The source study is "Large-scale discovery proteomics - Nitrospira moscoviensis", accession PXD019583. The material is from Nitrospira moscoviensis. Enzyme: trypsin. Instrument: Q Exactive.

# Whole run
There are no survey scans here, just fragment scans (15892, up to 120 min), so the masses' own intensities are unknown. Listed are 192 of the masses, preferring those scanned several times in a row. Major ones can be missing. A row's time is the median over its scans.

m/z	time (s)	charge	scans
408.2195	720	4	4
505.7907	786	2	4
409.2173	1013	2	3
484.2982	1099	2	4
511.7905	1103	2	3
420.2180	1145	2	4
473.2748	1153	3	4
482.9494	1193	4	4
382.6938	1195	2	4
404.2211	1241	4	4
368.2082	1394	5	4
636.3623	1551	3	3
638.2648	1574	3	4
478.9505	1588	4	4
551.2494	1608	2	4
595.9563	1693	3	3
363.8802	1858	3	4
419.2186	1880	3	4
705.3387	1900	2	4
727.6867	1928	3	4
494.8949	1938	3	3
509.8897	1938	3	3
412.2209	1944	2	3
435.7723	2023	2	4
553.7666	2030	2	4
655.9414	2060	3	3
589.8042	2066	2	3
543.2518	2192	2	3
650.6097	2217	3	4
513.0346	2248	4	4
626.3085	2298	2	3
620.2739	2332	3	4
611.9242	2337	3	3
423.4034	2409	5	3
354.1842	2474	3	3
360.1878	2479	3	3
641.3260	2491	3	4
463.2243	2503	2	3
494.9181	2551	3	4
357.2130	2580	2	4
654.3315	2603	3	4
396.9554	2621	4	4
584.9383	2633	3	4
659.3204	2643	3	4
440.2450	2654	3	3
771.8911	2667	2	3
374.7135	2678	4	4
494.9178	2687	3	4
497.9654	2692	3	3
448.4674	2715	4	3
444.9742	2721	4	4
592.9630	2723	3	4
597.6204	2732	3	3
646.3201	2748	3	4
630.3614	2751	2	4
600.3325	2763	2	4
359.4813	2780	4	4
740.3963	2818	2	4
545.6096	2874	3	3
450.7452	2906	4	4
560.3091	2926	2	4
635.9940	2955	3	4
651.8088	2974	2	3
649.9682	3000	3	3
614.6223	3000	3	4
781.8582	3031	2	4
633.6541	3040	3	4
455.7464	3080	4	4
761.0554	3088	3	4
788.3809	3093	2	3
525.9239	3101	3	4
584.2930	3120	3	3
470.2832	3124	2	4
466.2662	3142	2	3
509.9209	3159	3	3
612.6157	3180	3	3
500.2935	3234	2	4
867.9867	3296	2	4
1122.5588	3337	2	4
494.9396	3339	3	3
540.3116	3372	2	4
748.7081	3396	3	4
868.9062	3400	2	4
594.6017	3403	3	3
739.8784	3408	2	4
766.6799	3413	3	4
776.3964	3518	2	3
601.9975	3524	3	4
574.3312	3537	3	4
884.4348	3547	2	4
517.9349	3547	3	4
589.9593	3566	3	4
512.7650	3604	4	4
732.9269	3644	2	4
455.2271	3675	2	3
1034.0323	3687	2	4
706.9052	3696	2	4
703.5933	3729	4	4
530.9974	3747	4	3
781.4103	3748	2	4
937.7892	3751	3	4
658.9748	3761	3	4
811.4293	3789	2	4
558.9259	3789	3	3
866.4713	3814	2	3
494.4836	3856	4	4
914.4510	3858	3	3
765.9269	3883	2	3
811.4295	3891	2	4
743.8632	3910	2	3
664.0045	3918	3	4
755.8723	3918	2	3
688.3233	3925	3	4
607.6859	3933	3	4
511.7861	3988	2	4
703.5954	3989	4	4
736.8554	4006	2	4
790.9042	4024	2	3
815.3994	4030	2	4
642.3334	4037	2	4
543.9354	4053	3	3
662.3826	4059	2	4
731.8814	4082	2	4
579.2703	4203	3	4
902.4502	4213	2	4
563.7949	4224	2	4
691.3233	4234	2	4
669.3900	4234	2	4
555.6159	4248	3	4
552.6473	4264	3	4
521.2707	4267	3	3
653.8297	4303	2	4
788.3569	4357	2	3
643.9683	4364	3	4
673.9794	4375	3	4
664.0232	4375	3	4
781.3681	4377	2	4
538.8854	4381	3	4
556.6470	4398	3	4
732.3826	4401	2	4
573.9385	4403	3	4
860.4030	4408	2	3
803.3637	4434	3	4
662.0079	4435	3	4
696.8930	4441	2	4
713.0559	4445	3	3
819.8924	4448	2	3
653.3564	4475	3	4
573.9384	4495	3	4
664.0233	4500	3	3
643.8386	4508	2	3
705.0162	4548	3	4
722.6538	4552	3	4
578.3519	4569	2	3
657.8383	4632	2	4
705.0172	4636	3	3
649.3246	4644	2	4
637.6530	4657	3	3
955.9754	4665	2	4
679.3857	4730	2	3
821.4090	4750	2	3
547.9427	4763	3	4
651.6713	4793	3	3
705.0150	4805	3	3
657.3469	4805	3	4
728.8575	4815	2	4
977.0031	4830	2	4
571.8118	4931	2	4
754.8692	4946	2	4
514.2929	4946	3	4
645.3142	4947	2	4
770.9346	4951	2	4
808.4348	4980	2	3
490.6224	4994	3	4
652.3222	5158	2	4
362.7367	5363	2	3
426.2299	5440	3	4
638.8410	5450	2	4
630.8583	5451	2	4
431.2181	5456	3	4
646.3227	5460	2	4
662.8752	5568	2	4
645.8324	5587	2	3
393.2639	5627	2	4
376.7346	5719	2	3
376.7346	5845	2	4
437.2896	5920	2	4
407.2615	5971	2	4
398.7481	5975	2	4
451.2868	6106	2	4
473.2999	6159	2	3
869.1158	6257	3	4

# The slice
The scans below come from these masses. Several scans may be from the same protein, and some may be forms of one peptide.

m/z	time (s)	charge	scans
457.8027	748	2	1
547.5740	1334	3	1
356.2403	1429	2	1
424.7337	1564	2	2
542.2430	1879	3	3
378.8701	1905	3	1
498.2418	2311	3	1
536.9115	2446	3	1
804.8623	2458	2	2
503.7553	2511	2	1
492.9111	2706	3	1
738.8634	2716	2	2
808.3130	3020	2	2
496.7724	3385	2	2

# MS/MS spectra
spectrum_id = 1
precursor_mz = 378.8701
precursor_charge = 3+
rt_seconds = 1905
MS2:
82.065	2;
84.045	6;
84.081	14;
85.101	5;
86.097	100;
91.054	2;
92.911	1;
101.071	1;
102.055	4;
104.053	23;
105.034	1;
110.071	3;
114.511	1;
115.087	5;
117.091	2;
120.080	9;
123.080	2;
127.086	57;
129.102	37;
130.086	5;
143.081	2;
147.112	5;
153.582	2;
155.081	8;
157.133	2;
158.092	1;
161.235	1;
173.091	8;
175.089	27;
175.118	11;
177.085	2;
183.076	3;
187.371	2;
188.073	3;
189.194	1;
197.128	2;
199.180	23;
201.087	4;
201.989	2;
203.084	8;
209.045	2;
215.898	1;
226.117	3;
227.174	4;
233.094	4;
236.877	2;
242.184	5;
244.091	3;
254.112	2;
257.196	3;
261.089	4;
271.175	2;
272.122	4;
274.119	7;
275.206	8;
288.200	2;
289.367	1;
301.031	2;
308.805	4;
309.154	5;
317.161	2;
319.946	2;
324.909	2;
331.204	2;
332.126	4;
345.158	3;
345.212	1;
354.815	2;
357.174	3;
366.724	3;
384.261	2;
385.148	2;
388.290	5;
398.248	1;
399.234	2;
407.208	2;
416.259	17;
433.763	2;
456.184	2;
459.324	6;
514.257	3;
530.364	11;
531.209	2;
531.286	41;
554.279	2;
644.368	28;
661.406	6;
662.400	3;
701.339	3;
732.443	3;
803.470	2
Candidates, best first:
1) AMEAAMAALKK | 99%
Source protein: Putative Tol-Pal system protein YbgF (Modular protein) (NITMOv2_3694, A0A0K2GGL8)
Annotation: 147.112 y1 | 275.206 y2 | 388.290 y3 | 459.324 y4 | 530.364 y5 | 661.406 y6 | 331.204 y6^2+ | 732.443 y7 | 366.724 y7^2+ | 803.470 y8 | 203.084 b2 | 332.126 b3 | 129.102 y1-H2O | 130.086 y1-NH3 | 257.196 y2-H2O | 385.148 b4-H2O | 456.184 b5-H2O | 175.089 a2 | 254.112 int(EAA-H2O) | 272.122 int(EAA) | 274.119 int(AAM) | 345.158 int(AAMA) | 384.261 int(AALK) | 84.045 E-H2O immonium | 84.081 K-NH3 immonium | 86.097 L/I immonium | 102.055 E immonium | 104.053 M immonium

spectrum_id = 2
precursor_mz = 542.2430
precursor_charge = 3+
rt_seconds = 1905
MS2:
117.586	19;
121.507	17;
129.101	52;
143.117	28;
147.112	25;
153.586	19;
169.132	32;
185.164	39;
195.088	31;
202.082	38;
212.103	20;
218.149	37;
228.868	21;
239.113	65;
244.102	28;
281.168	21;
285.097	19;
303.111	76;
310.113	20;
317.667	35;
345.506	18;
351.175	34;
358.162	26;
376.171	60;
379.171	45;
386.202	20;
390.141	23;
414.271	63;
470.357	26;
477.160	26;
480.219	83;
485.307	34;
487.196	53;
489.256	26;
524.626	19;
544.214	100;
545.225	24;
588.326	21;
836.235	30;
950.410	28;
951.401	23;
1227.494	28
Candidates, best first:
1) LVGHDGMGGSGLGPSHM[+15.9949] | 90%
Source protein: MoaD/ThiS family protein (NITMOv2_4344, A0A0K2GIE7)
Annotation: 303.111 y2 | 390.141 y3 | 487.196 y4 | 244.102 y4^2+ | 544.214 y5 | 239.113 y2-CH4SO | 212.103 y4-CH4SO^2+ | 480.219 y5-CH4SO | 950.410 b11-H2O | 185.164 a2 | 202.082 int(GGS) | 310.113 int(GHD) | 379.171 int(GPSH)

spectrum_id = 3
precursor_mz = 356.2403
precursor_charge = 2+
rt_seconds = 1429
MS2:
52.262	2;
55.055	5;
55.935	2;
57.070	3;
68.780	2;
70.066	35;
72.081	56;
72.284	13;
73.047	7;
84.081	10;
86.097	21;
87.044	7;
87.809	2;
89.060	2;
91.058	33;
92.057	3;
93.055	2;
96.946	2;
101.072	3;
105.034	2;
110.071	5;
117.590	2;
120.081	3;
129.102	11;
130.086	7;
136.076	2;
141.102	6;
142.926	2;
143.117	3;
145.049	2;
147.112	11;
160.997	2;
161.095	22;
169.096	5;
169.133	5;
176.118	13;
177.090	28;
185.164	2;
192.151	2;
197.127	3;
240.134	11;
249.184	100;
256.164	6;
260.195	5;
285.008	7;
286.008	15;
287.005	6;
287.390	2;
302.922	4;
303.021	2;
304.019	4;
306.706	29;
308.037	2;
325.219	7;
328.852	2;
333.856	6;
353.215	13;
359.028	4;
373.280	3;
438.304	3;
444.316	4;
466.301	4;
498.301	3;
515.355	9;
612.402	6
Candidates, best first:
1) VPAALLK | 99%
Source protein: Putative Tol-Pal system protein YbgF (Modular protein) (NITMOv2_3694, A0A0K2GGL8)
Annotation: 147.112 y1 | 260.195 y2 | 373.280 y3 | 444.316 y4 | 515.355 y5 | 612.402 y6 | 306.706 y6^2+ | 197.127 b2 | 129.102 y1-H2O | 130.086 y1-NH3 | 169.133 a2 | 240.134 int(PAA) | 256.164 int(AAL) | 353.215 int(PAAL) | 466.301 int(PAALL) | 70.066 P immonium | 72.081 V immonium | 84.081 K-NH3 immonium | 86.097 L/I immonium

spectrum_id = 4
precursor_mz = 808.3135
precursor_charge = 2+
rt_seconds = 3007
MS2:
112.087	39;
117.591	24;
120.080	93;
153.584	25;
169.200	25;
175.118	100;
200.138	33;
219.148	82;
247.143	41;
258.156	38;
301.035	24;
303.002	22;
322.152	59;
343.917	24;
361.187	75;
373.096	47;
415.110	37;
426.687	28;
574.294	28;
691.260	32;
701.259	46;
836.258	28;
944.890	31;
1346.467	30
Candidates, best first: none found

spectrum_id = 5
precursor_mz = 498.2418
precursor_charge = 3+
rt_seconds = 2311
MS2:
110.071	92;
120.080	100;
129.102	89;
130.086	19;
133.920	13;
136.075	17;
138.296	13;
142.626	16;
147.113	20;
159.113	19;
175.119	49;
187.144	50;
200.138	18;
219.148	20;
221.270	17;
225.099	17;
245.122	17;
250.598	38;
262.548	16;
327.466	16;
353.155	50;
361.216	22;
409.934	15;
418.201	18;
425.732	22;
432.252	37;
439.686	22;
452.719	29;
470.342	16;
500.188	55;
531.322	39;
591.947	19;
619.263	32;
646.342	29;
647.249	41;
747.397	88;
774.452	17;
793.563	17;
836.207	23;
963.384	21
Candidates, best first:
1) HSGAM[+15.9949]FVTDVAVSR | 99%
Source protein: Nitrogen regulatory protein P-II (glnB, A0A0K2GFB2)
Annotation: 175.119 y1 | 361.216 y3 | 432.252 y4 | 531.322 y5 | 646.342 y6 | 747.397 y7 | 225.099 b2 | 353.155 b4 | 500.188 b5 | 250.598 b5^2+ | 647.249 b6 | 245.122 y2-NH3 | 619.263 a6 | 110.071 H immonium | 120.080 F immonium

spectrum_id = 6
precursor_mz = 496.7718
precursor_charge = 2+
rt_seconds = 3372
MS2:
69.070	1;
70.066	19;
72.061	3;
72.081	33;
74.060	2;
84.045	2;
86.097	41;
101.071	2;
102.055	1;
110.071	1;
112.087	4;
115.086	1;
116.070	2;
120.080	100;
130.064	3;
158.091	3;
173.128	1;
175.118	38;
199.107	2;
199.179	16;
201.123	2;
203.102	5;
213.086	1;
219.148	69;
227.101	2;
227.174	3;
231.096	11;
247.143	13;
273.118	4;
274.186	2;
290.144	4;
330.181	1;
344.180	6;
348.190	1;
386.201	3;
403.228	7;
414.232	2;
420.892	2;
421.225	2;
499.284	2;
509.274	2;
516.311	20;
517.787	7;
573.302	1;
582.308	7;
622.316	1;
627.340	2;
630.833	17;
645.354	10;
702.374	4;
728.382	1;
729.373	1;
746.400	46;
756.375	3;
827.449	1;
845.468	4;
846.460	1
Candidates, best first:
1) FVTELLDR | 99%
Source protein: Nitrogen regulatory protein P-II (glnB, A0A0K2GFB2)
Annotation: 175.118 y1 | 290.144 y2 | 403.228 y3 | 516.311 y4 | 645.354 y5 | 746.400 y6 | 845.468 y7 | 247.143 b2 | 348.190 b3 | 158.091 y1-NH3 | 273.118 y2-NH3 | 386.201 y3-NH3 | 499.284 y4-NH3 | 627.340 y5-H2O | 729.373 y6-NH3 | 414.232 y7-H2O^2+ | 330.181 b3-H2O | 219.148 a2 | 173.128 int(VT-CO) | 199.179 int(LL-CO) | 201.123 int(VT) | 203.102 int(TE-CO) | 213.086 int(TE-H2O) | 227.174 int(LL) | 231.096 int(TE) | 344.180 int(TEL) | 72.081 V immonium | 74.060 T immonium | 84.045 E-H2O immonium | 86.097 L/I immonium | 102.055 E immonium | 112.087 R-NH3 immonium | 120.080 F immonium

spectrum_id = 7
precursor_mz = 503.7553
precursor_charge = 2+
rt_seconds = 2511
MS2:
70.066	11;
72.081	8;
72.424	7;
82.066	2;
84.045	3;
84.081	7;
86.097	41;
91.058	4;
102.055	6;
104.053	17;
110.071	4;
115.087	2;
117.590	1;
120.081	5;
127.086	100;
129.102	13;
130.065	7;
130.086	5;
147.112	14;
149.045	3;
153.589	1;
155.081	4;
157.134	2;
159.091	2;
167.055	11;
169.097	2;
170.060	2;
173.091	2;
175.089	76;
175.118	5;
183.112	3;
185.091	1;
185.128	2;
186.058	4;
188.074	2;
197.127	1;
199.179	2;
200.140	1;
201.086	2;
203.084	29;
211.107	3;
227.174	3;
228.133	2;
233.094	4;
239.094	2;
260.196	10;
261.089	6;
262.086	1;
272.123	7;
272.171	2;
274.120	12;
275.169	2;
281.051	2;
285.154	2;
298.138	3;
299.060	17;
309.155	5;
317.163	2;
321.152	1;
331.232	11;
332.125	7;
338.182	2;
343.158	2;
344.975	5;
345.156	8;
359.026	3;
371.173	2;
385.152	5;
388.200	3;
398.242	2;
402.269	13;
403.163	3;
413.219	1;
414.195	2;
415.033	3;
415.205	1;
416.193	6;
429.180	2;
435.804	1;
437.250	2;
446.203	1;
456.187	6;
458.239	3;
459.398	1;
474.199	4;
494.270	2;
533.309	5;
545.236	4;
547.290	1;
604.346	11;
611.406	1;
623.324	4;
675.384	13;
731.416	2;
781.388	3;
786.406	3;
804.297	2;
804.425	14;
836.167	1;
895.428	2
Relative to scan 1, the neutral mass is about 128.09 Da lighter. Recurring here: that scan's b2, b3 and y1. Moved by the same mass: that scan's y3 to 260.196 (y2 here), y4 to 331.232 (y3 here), y5 to 402.269 (y4 here), y6 to 533.309 (y5 here), y7 to 604.346 (y6 here).
Candidates, best first:
1) AMEAAMAALK | 99%
Source protein: Putative Tol-Pal system protein YbgF (Modular protein) (NITMOv2_3694, A0A0K2GGL8)
Annotation: 147.112 y1 | 260.196 y2 | 331.232 y3 | 402.269 y4 | 533.309 y5 | 604.346 y6 | 675.384 y7 | 804.425 y8 | 203.084 b2 | 332.125 b3 | 403.163 b4 | 474.199 b5 | 129.102 y1-H2O | 130.086 y1-NH3 | 385.152 b4-H2O | 456.187 b5-H2O | 175.089 a2 | 446.203 a5 | 157.134 int(AL-CO) | 173.091 int(EA-CO) | 185.128 int(AL) | 201.086 int(EA) | 233.094 int(ME-CO) | 261.089 int(ME) | 272.123 int(EAA) | 274.120 int(AAM) | 345.156 int(AAMA) | 84.045 E-H2O immonium | 84.081 K-NH3 immonium | 86.097 L/I immonium | 102.055 E immonium | 104.053 M immonium

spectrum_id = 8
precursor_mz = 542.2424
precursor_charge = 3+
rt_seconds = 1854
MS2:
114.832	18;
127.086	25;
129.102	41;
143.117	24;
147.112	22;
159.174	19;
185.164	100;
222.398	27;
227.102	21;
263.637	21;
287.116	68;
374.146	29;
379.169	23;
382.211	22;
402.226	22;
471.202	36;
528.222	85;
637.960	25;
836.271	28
Candidates, best first:
1) LVGHDGM[+15.9949]GGSGLGPSHM | 90%
Source protein: MoaD/ThiS family protein (NITMOv2_4344, A0A0K2GIE7)
Annotation: 287.116 y2 | 374.146 y3 | 471.202 y4 | 528.222 y5 | 227.102 y4-H2O^2+ | 185.164 a2 | 379.169 int(GPSH)

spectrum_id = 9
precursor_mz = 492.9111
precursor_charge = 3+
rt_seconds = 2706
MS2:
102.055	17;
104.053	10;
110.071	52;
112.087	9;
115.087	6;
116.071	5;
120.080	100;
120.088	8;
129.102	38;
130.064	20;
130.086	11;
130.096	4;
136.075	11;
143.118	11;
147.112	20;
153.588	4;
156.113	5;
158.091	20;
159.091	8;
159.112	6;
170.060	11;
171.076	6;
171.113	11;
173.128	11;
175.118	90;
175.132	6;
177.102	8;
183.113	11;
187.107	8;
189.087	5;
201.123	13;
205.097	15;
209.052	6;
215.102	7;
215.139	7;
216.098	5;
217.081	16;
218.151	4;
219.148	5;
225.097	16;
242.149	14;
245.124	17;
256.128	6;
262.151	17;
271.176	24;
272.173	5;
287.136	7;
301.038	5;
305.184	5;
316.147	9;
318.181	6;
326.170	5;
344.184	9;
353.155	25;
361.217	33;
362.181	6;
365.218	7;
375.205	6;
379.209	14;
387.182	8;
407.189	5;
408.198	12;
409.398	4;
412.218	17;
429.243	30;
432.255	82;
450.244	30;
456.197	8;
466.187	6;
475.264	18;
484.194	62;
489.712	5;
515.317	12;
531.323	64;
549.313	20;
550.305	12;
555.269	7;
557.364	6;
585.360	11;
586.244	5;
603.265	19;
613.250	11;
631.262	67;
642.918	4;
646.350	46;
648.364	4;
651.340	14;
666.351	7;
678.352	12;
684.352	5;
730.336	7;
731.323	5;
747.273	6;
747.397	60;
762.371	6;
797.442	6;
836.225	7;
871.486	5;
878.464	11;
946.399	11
Against scan 5, the neutral mass is about 15.99 Da lighter. Shared peaks include that scan's b2, b4, y1, y3, y4, y5, y6 and y7. Moved by the same mass: scan 5's b5 to 484.194, b6 to 631.262.
Candidates, best first:
1) HSGAMFVTDVAVSR | 99%
Source protein: Nitrogen regulatory protein P-II (glnB, A0A0K2GFB2)
Annotation: 175.118 y1 | 262.151 y2 | 361.217 y3 | 432.255 y4 | 531.323 y5 | 646.350 y6 | 747.397 y7 | 225.097 b2 | 353.155 b4 | 484.194 b5 | 631.262 b6 | 730.336 b7 | 946.399 b9 | 158.091 y1-NH3 | 245.124 y2-NH3 | 466.187 b5-H2O | 613.250 b6-H2O | 407.189 b8-H2O^2+ | 456.197 a5 | 603.265 a6 | 143.118 int(VA-CO) | 159.112 int(VS-CO) | 171.113 int(VA) | 173.128 int(VT-CO) | 183.113 int(VT-H2O) | 187.107 int(VS) | 189.087 int(TD-CO) | 201.123 int(VT) | 215.102 int(DV) | 216.098 int(SGA) | 217.081 int(TD) | 316.147 int(VTD) | 104.053 M immonium | 110.071 H immonium | 112.087 R-NH3 immonium | 120.080 F immonium

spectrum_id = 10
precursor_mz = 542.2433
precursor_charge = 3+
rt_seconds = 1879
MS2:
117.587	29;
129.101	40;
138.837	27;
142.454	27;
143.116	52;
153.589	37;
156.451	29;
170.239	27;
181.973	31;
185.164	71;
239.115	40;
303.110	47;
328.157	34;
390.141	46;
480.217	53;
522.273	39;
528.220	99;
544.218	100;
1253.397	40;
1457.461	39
Same precursor as scan 2 and at about the same time. Shared peaks include that scan's y2, y3 and y5.
Candidates, best first:
1) LVGHDGMGGSGLGPSHM[+15.9949] | 85%
2) LVGHDGM[+15.9949]GGSGLGPSHM | 5%
Positional isomers that this scan does not fully resolve.
Source protein: MoaD/ThiS family protein (NITMOv2_4344, A0A0K2GIE7)
Annotation, assuming the first: 303.110 y2 | 390.141 y3 | 544.218 y5 | 522.273 b5 | 239.115 y2-CH4SO | 480.217 y5-CH4SO | 185.164 a2

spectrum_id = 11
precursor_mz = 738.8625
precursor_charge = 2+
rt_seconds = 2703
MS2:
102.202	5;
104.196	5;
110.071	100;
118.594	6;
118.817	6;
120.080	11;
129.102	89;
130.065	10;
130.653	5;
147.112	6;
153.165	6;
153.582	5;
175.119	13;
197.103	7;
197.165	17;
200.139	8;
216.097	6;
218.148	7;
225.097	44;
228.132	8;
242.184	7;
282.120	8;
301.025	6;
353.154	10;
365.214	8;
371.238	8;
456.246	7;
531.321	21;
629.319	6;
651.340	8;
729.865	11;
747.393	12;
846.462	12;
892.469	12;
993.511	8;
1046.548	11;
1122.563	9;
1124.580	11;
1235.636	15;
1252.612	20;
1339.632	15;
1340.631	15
The same neutral mass as scan 9, in a different charge state and at about the same time. Shared peaks include scan 9's b2, b4, y1, y5 and y7.
Candidates, best first:
1) HSGAMFVTDVAVSR | 99%
Source protein: Nitrogen regulatory protein P-II (glnB, A0A0K2GFB2)
Annotation: 175.119 y1 | 531.321 y5 | 747.393 y7 | 846.462 y8 | 1124.580 y10 | 1252.612 y12 | 225.097 b2 | 282.120 b3 | 353.154 b4 | 629.319 y6-NH3 | 197.103 a2 | 729.865 prec-H2O^2+ | 216.097 int(SGA) | 110.071 H immonium | 120.080 F immonium

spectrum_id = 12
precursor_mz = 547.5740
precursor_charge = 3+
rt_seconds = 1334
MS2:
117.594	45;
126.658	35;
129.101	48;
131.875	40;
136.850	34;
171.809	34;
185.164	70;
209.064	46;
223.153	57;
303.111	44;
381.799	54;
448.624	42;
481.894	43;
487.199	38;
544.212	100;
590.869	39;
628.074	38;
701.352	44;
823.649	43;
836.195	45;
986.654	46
Relative to scan 2, this peptide measures about 15.99 Da heavier. Recurring here: scan 2's y2, y4 and y5.
Candidates, best first:
1) LVGHDGM[+15.9949]GGSGLGPSHM[+15.9949] | 60%
Source protein: MoaD/ThiS family protein (NITMOv2_4344, A0A0K2GIE7), if the peptide is right
Annotation: 303.111 y2 | 487.199 y4 | 544.212 y5 | 185.164 a2

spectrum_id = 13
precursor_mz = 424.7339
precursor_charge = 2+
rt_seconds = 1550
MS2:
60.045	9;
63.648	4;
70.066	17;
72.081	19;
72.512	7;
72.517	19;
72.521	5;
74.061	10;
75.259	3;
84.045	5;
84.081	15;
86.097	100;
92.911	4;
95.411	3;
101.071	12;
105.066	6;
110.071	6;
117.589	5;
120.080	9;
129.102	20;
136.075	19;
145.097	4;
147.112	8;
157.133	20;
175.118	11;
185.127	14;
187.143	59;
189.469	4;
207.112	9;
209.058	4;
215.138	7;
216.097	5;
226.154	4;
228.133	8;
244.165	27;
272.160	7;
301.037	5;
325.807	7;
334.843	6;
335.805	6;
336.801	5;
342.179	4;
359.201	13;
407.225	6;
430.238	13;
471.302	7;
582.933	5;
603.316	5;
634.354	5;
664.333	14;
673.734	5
Candidates, best first:
1) LASFAPSR | 98%
Source protein: Bifunctional IPC transferase and DIPP synthase (NITMOv2_0605, A0A0K2G7U2)
Annotation: 175.118 y1 | 359.201 y3 | 430.238 y4 | 664.333 y6 | 185.127 b2 | 272.160 b3 | 342.179 y3-NH3 | 207.112 y4-NH3^2+ | 157.133 a2 | 244.165 a3 | 60.045 S immonium | 70.066 P immonium | 86.097 L/I immonium | 120.080 F immonium

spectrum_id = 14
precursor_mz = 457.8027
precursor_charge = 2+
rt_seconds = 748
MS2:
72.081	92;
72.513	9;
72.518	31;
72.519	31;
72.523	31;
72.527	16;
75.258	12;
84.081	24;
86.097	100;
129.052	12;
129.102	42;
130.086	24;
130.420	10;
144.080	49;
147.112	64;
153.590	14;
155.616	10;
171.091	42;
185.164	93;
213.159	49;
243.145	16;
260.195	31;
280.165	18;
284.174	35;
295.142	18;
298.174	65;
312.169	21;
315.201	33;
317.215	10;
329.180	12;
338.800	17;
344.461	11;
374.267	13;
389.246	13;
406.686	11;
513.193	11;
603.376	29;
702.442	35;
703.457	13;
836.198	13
Candidates, best first:
1) VLVTINKK | 65%
Source protein: MoaD/ThiS family protein (NITMOv2_4344, A0A0K2GIE7), if the peptide is right
Annotation: 147.112 y1 | 389.246 y3 | 603.376 y5 | 702.442 y6 | 213.159 b2 | 129.102 y1-H2O | 130.086 y1-NH3 | 185.164 a2 | 243.145 int(NK) | 329.180 int(TIN) | 72.081 V immonium | 84.081 K-NH3 immonium | 86.097 L/I immonium

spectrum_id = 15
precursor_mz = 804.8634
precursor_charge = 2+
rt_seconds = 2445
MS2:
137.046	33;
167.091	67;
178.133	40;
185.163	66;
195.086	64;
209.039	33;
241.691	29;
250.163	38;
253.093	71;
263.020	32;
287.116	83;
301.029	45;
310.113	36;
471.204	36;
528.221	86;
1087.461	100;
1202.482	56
Relative to scan 8, this peptide measures about 15.99 Da lighter. Recurring here: that scan's y2, y4 and y5.
Candidates, best first:
1) LVGHDGMGGSGLGPSHM | 90%
Source protein: MoaD/ThiS family protein (NITMOv2_4344, A0A0K2GIE7)
Annotation: 287.116 y2 | 471.204 y4 | 528.221 y5 | 1087.461 y12 | 1202.482 y13 | 185.163 a2 | 167.091 int(GH-CO) | 195.086 int(GH) | 253.093 int(HD) | 310.113 int(GHD)

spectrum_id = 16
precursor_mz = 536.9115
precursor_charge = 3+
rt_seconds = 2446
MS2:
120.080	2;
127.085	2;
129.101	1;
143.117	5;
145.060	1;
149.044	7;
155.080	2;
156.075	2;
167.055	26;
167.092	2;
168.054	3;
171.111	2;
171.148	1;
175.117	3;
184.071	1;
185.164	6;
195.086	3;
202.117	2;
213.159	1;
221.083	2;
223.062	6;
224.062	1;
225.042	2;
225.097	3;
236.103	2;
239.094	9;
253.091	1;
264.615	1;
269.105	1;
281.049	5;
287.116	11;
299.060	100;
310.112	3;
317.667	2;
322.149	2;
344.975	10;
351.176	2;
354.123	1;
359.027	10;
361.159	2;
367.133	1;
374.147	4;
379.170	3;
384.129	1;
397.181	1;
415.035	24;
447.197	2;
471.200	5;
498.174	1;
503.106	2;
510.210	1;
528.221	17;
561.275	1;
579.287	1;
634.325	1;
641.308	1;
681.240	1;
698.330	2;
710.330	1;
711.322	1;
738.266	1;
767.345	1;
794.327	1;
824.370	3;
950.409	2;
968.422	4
The same neutral mass as scan 15, at another charge and at about the same time. The peaks in common include scan 15's y2, y4 and y5.
Candidates, best first:
1) LVGHDGMGGSGLGPSHM | 99%
Source protein: MoaD/ThiS family protein (NITMOv2_4344, A0A0K2GIE7)
Annotation: 287.116 y2 | 374.147 y3 | 471.200 y4 | 236.103 y4^2+ | 528.221 y5 | 264.615 y5^2+ | 641.308 y6 | 698.330 y7 | 213.159 b2 | 579.287 b6 | 710.330 b7 | 767.345 b8 | 824.370 b9 | 968.422 b11 | 269.105 y2-H2O | 510.210 y5-H2O | 561.275 b6-H2O | 447.197 b10-H2O^2+ | 950.409 b11-H2O | 185.164 a2 | 310.112 int(GHD) | 322.149 int(PSH) | 367.133 int(GHDG) | 379.170 int(GPSH)

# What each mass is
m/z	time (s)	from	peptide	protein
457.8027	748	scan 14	VLVTINKK (uncertain)	MoaD/ThiS family protein (A0A0K2GIE7), if the peptide is right
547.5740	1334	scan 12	LVGHDGM[+15.9949]GGSGLGPSHM[+15.9949] (uncertain)	MoaD/ThiS family protein (A0A0K2GIE7), if the peptide is right
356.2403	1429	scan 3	VPAALLK	Putative Tol-Pal system protein YbgF (Modular protein) (A0A0K2GGL8)
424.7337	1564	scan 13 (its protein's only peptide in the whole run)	LASFAPSR	Bifunctional IPC transferase and DIPP synthase (A0A0K2G7U2) (rests on one peptide)
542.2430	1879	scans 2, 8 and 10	LVGHDGM[+15.9949]GGSGLGPSHM	MoaD/ThiS family protein (A0A0K2GIE7)
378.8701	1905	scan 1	AMEAAMAALKK	Putative Tol-Pal system protein YbgF (Modular protein) (A0A0K2GGL8)
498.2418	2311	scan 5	HSGAM[+15.9949]FVTDVAVSR	glnB
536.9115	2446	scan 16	LVGHDGMGGSGLGPSHM	MoaD/ThiS family protein (A0A0K2GIE7)
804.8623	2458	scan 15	LVGHDGMGGSGLGPSHM	MoaD/ThiS family protein (A0A0K2GIE7)
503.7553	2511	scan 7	AMEAAMAALK	Putative Tol-Pal system protein YbgF (Modular protein) (A0A0K2GGL8)
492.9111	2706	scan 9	HSGAMFVTDVAVSR	glnB
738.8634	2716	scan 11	HSGAMFVTDVAVSR	glnB
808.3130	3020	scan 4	unassigned	-
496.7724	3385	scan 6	FVTELLDR	glnB

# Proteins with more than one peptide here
- Scans 1, 3 and 7: 3 peptides of Putative Tol-Pal system protein YbgF (Modular protein) (NITMOv2_3694, A0A0K2GGL8). These scans cover residues 156-166 and 478-484 of its 529 residues.
- Scans 5, 6, 9 and 11: 2 peptides of Nitrogen regulatory protein P-II (glnB, A0A0K2GFB2). These scans cover residues 23-30 and 89-102 of its 109 residues.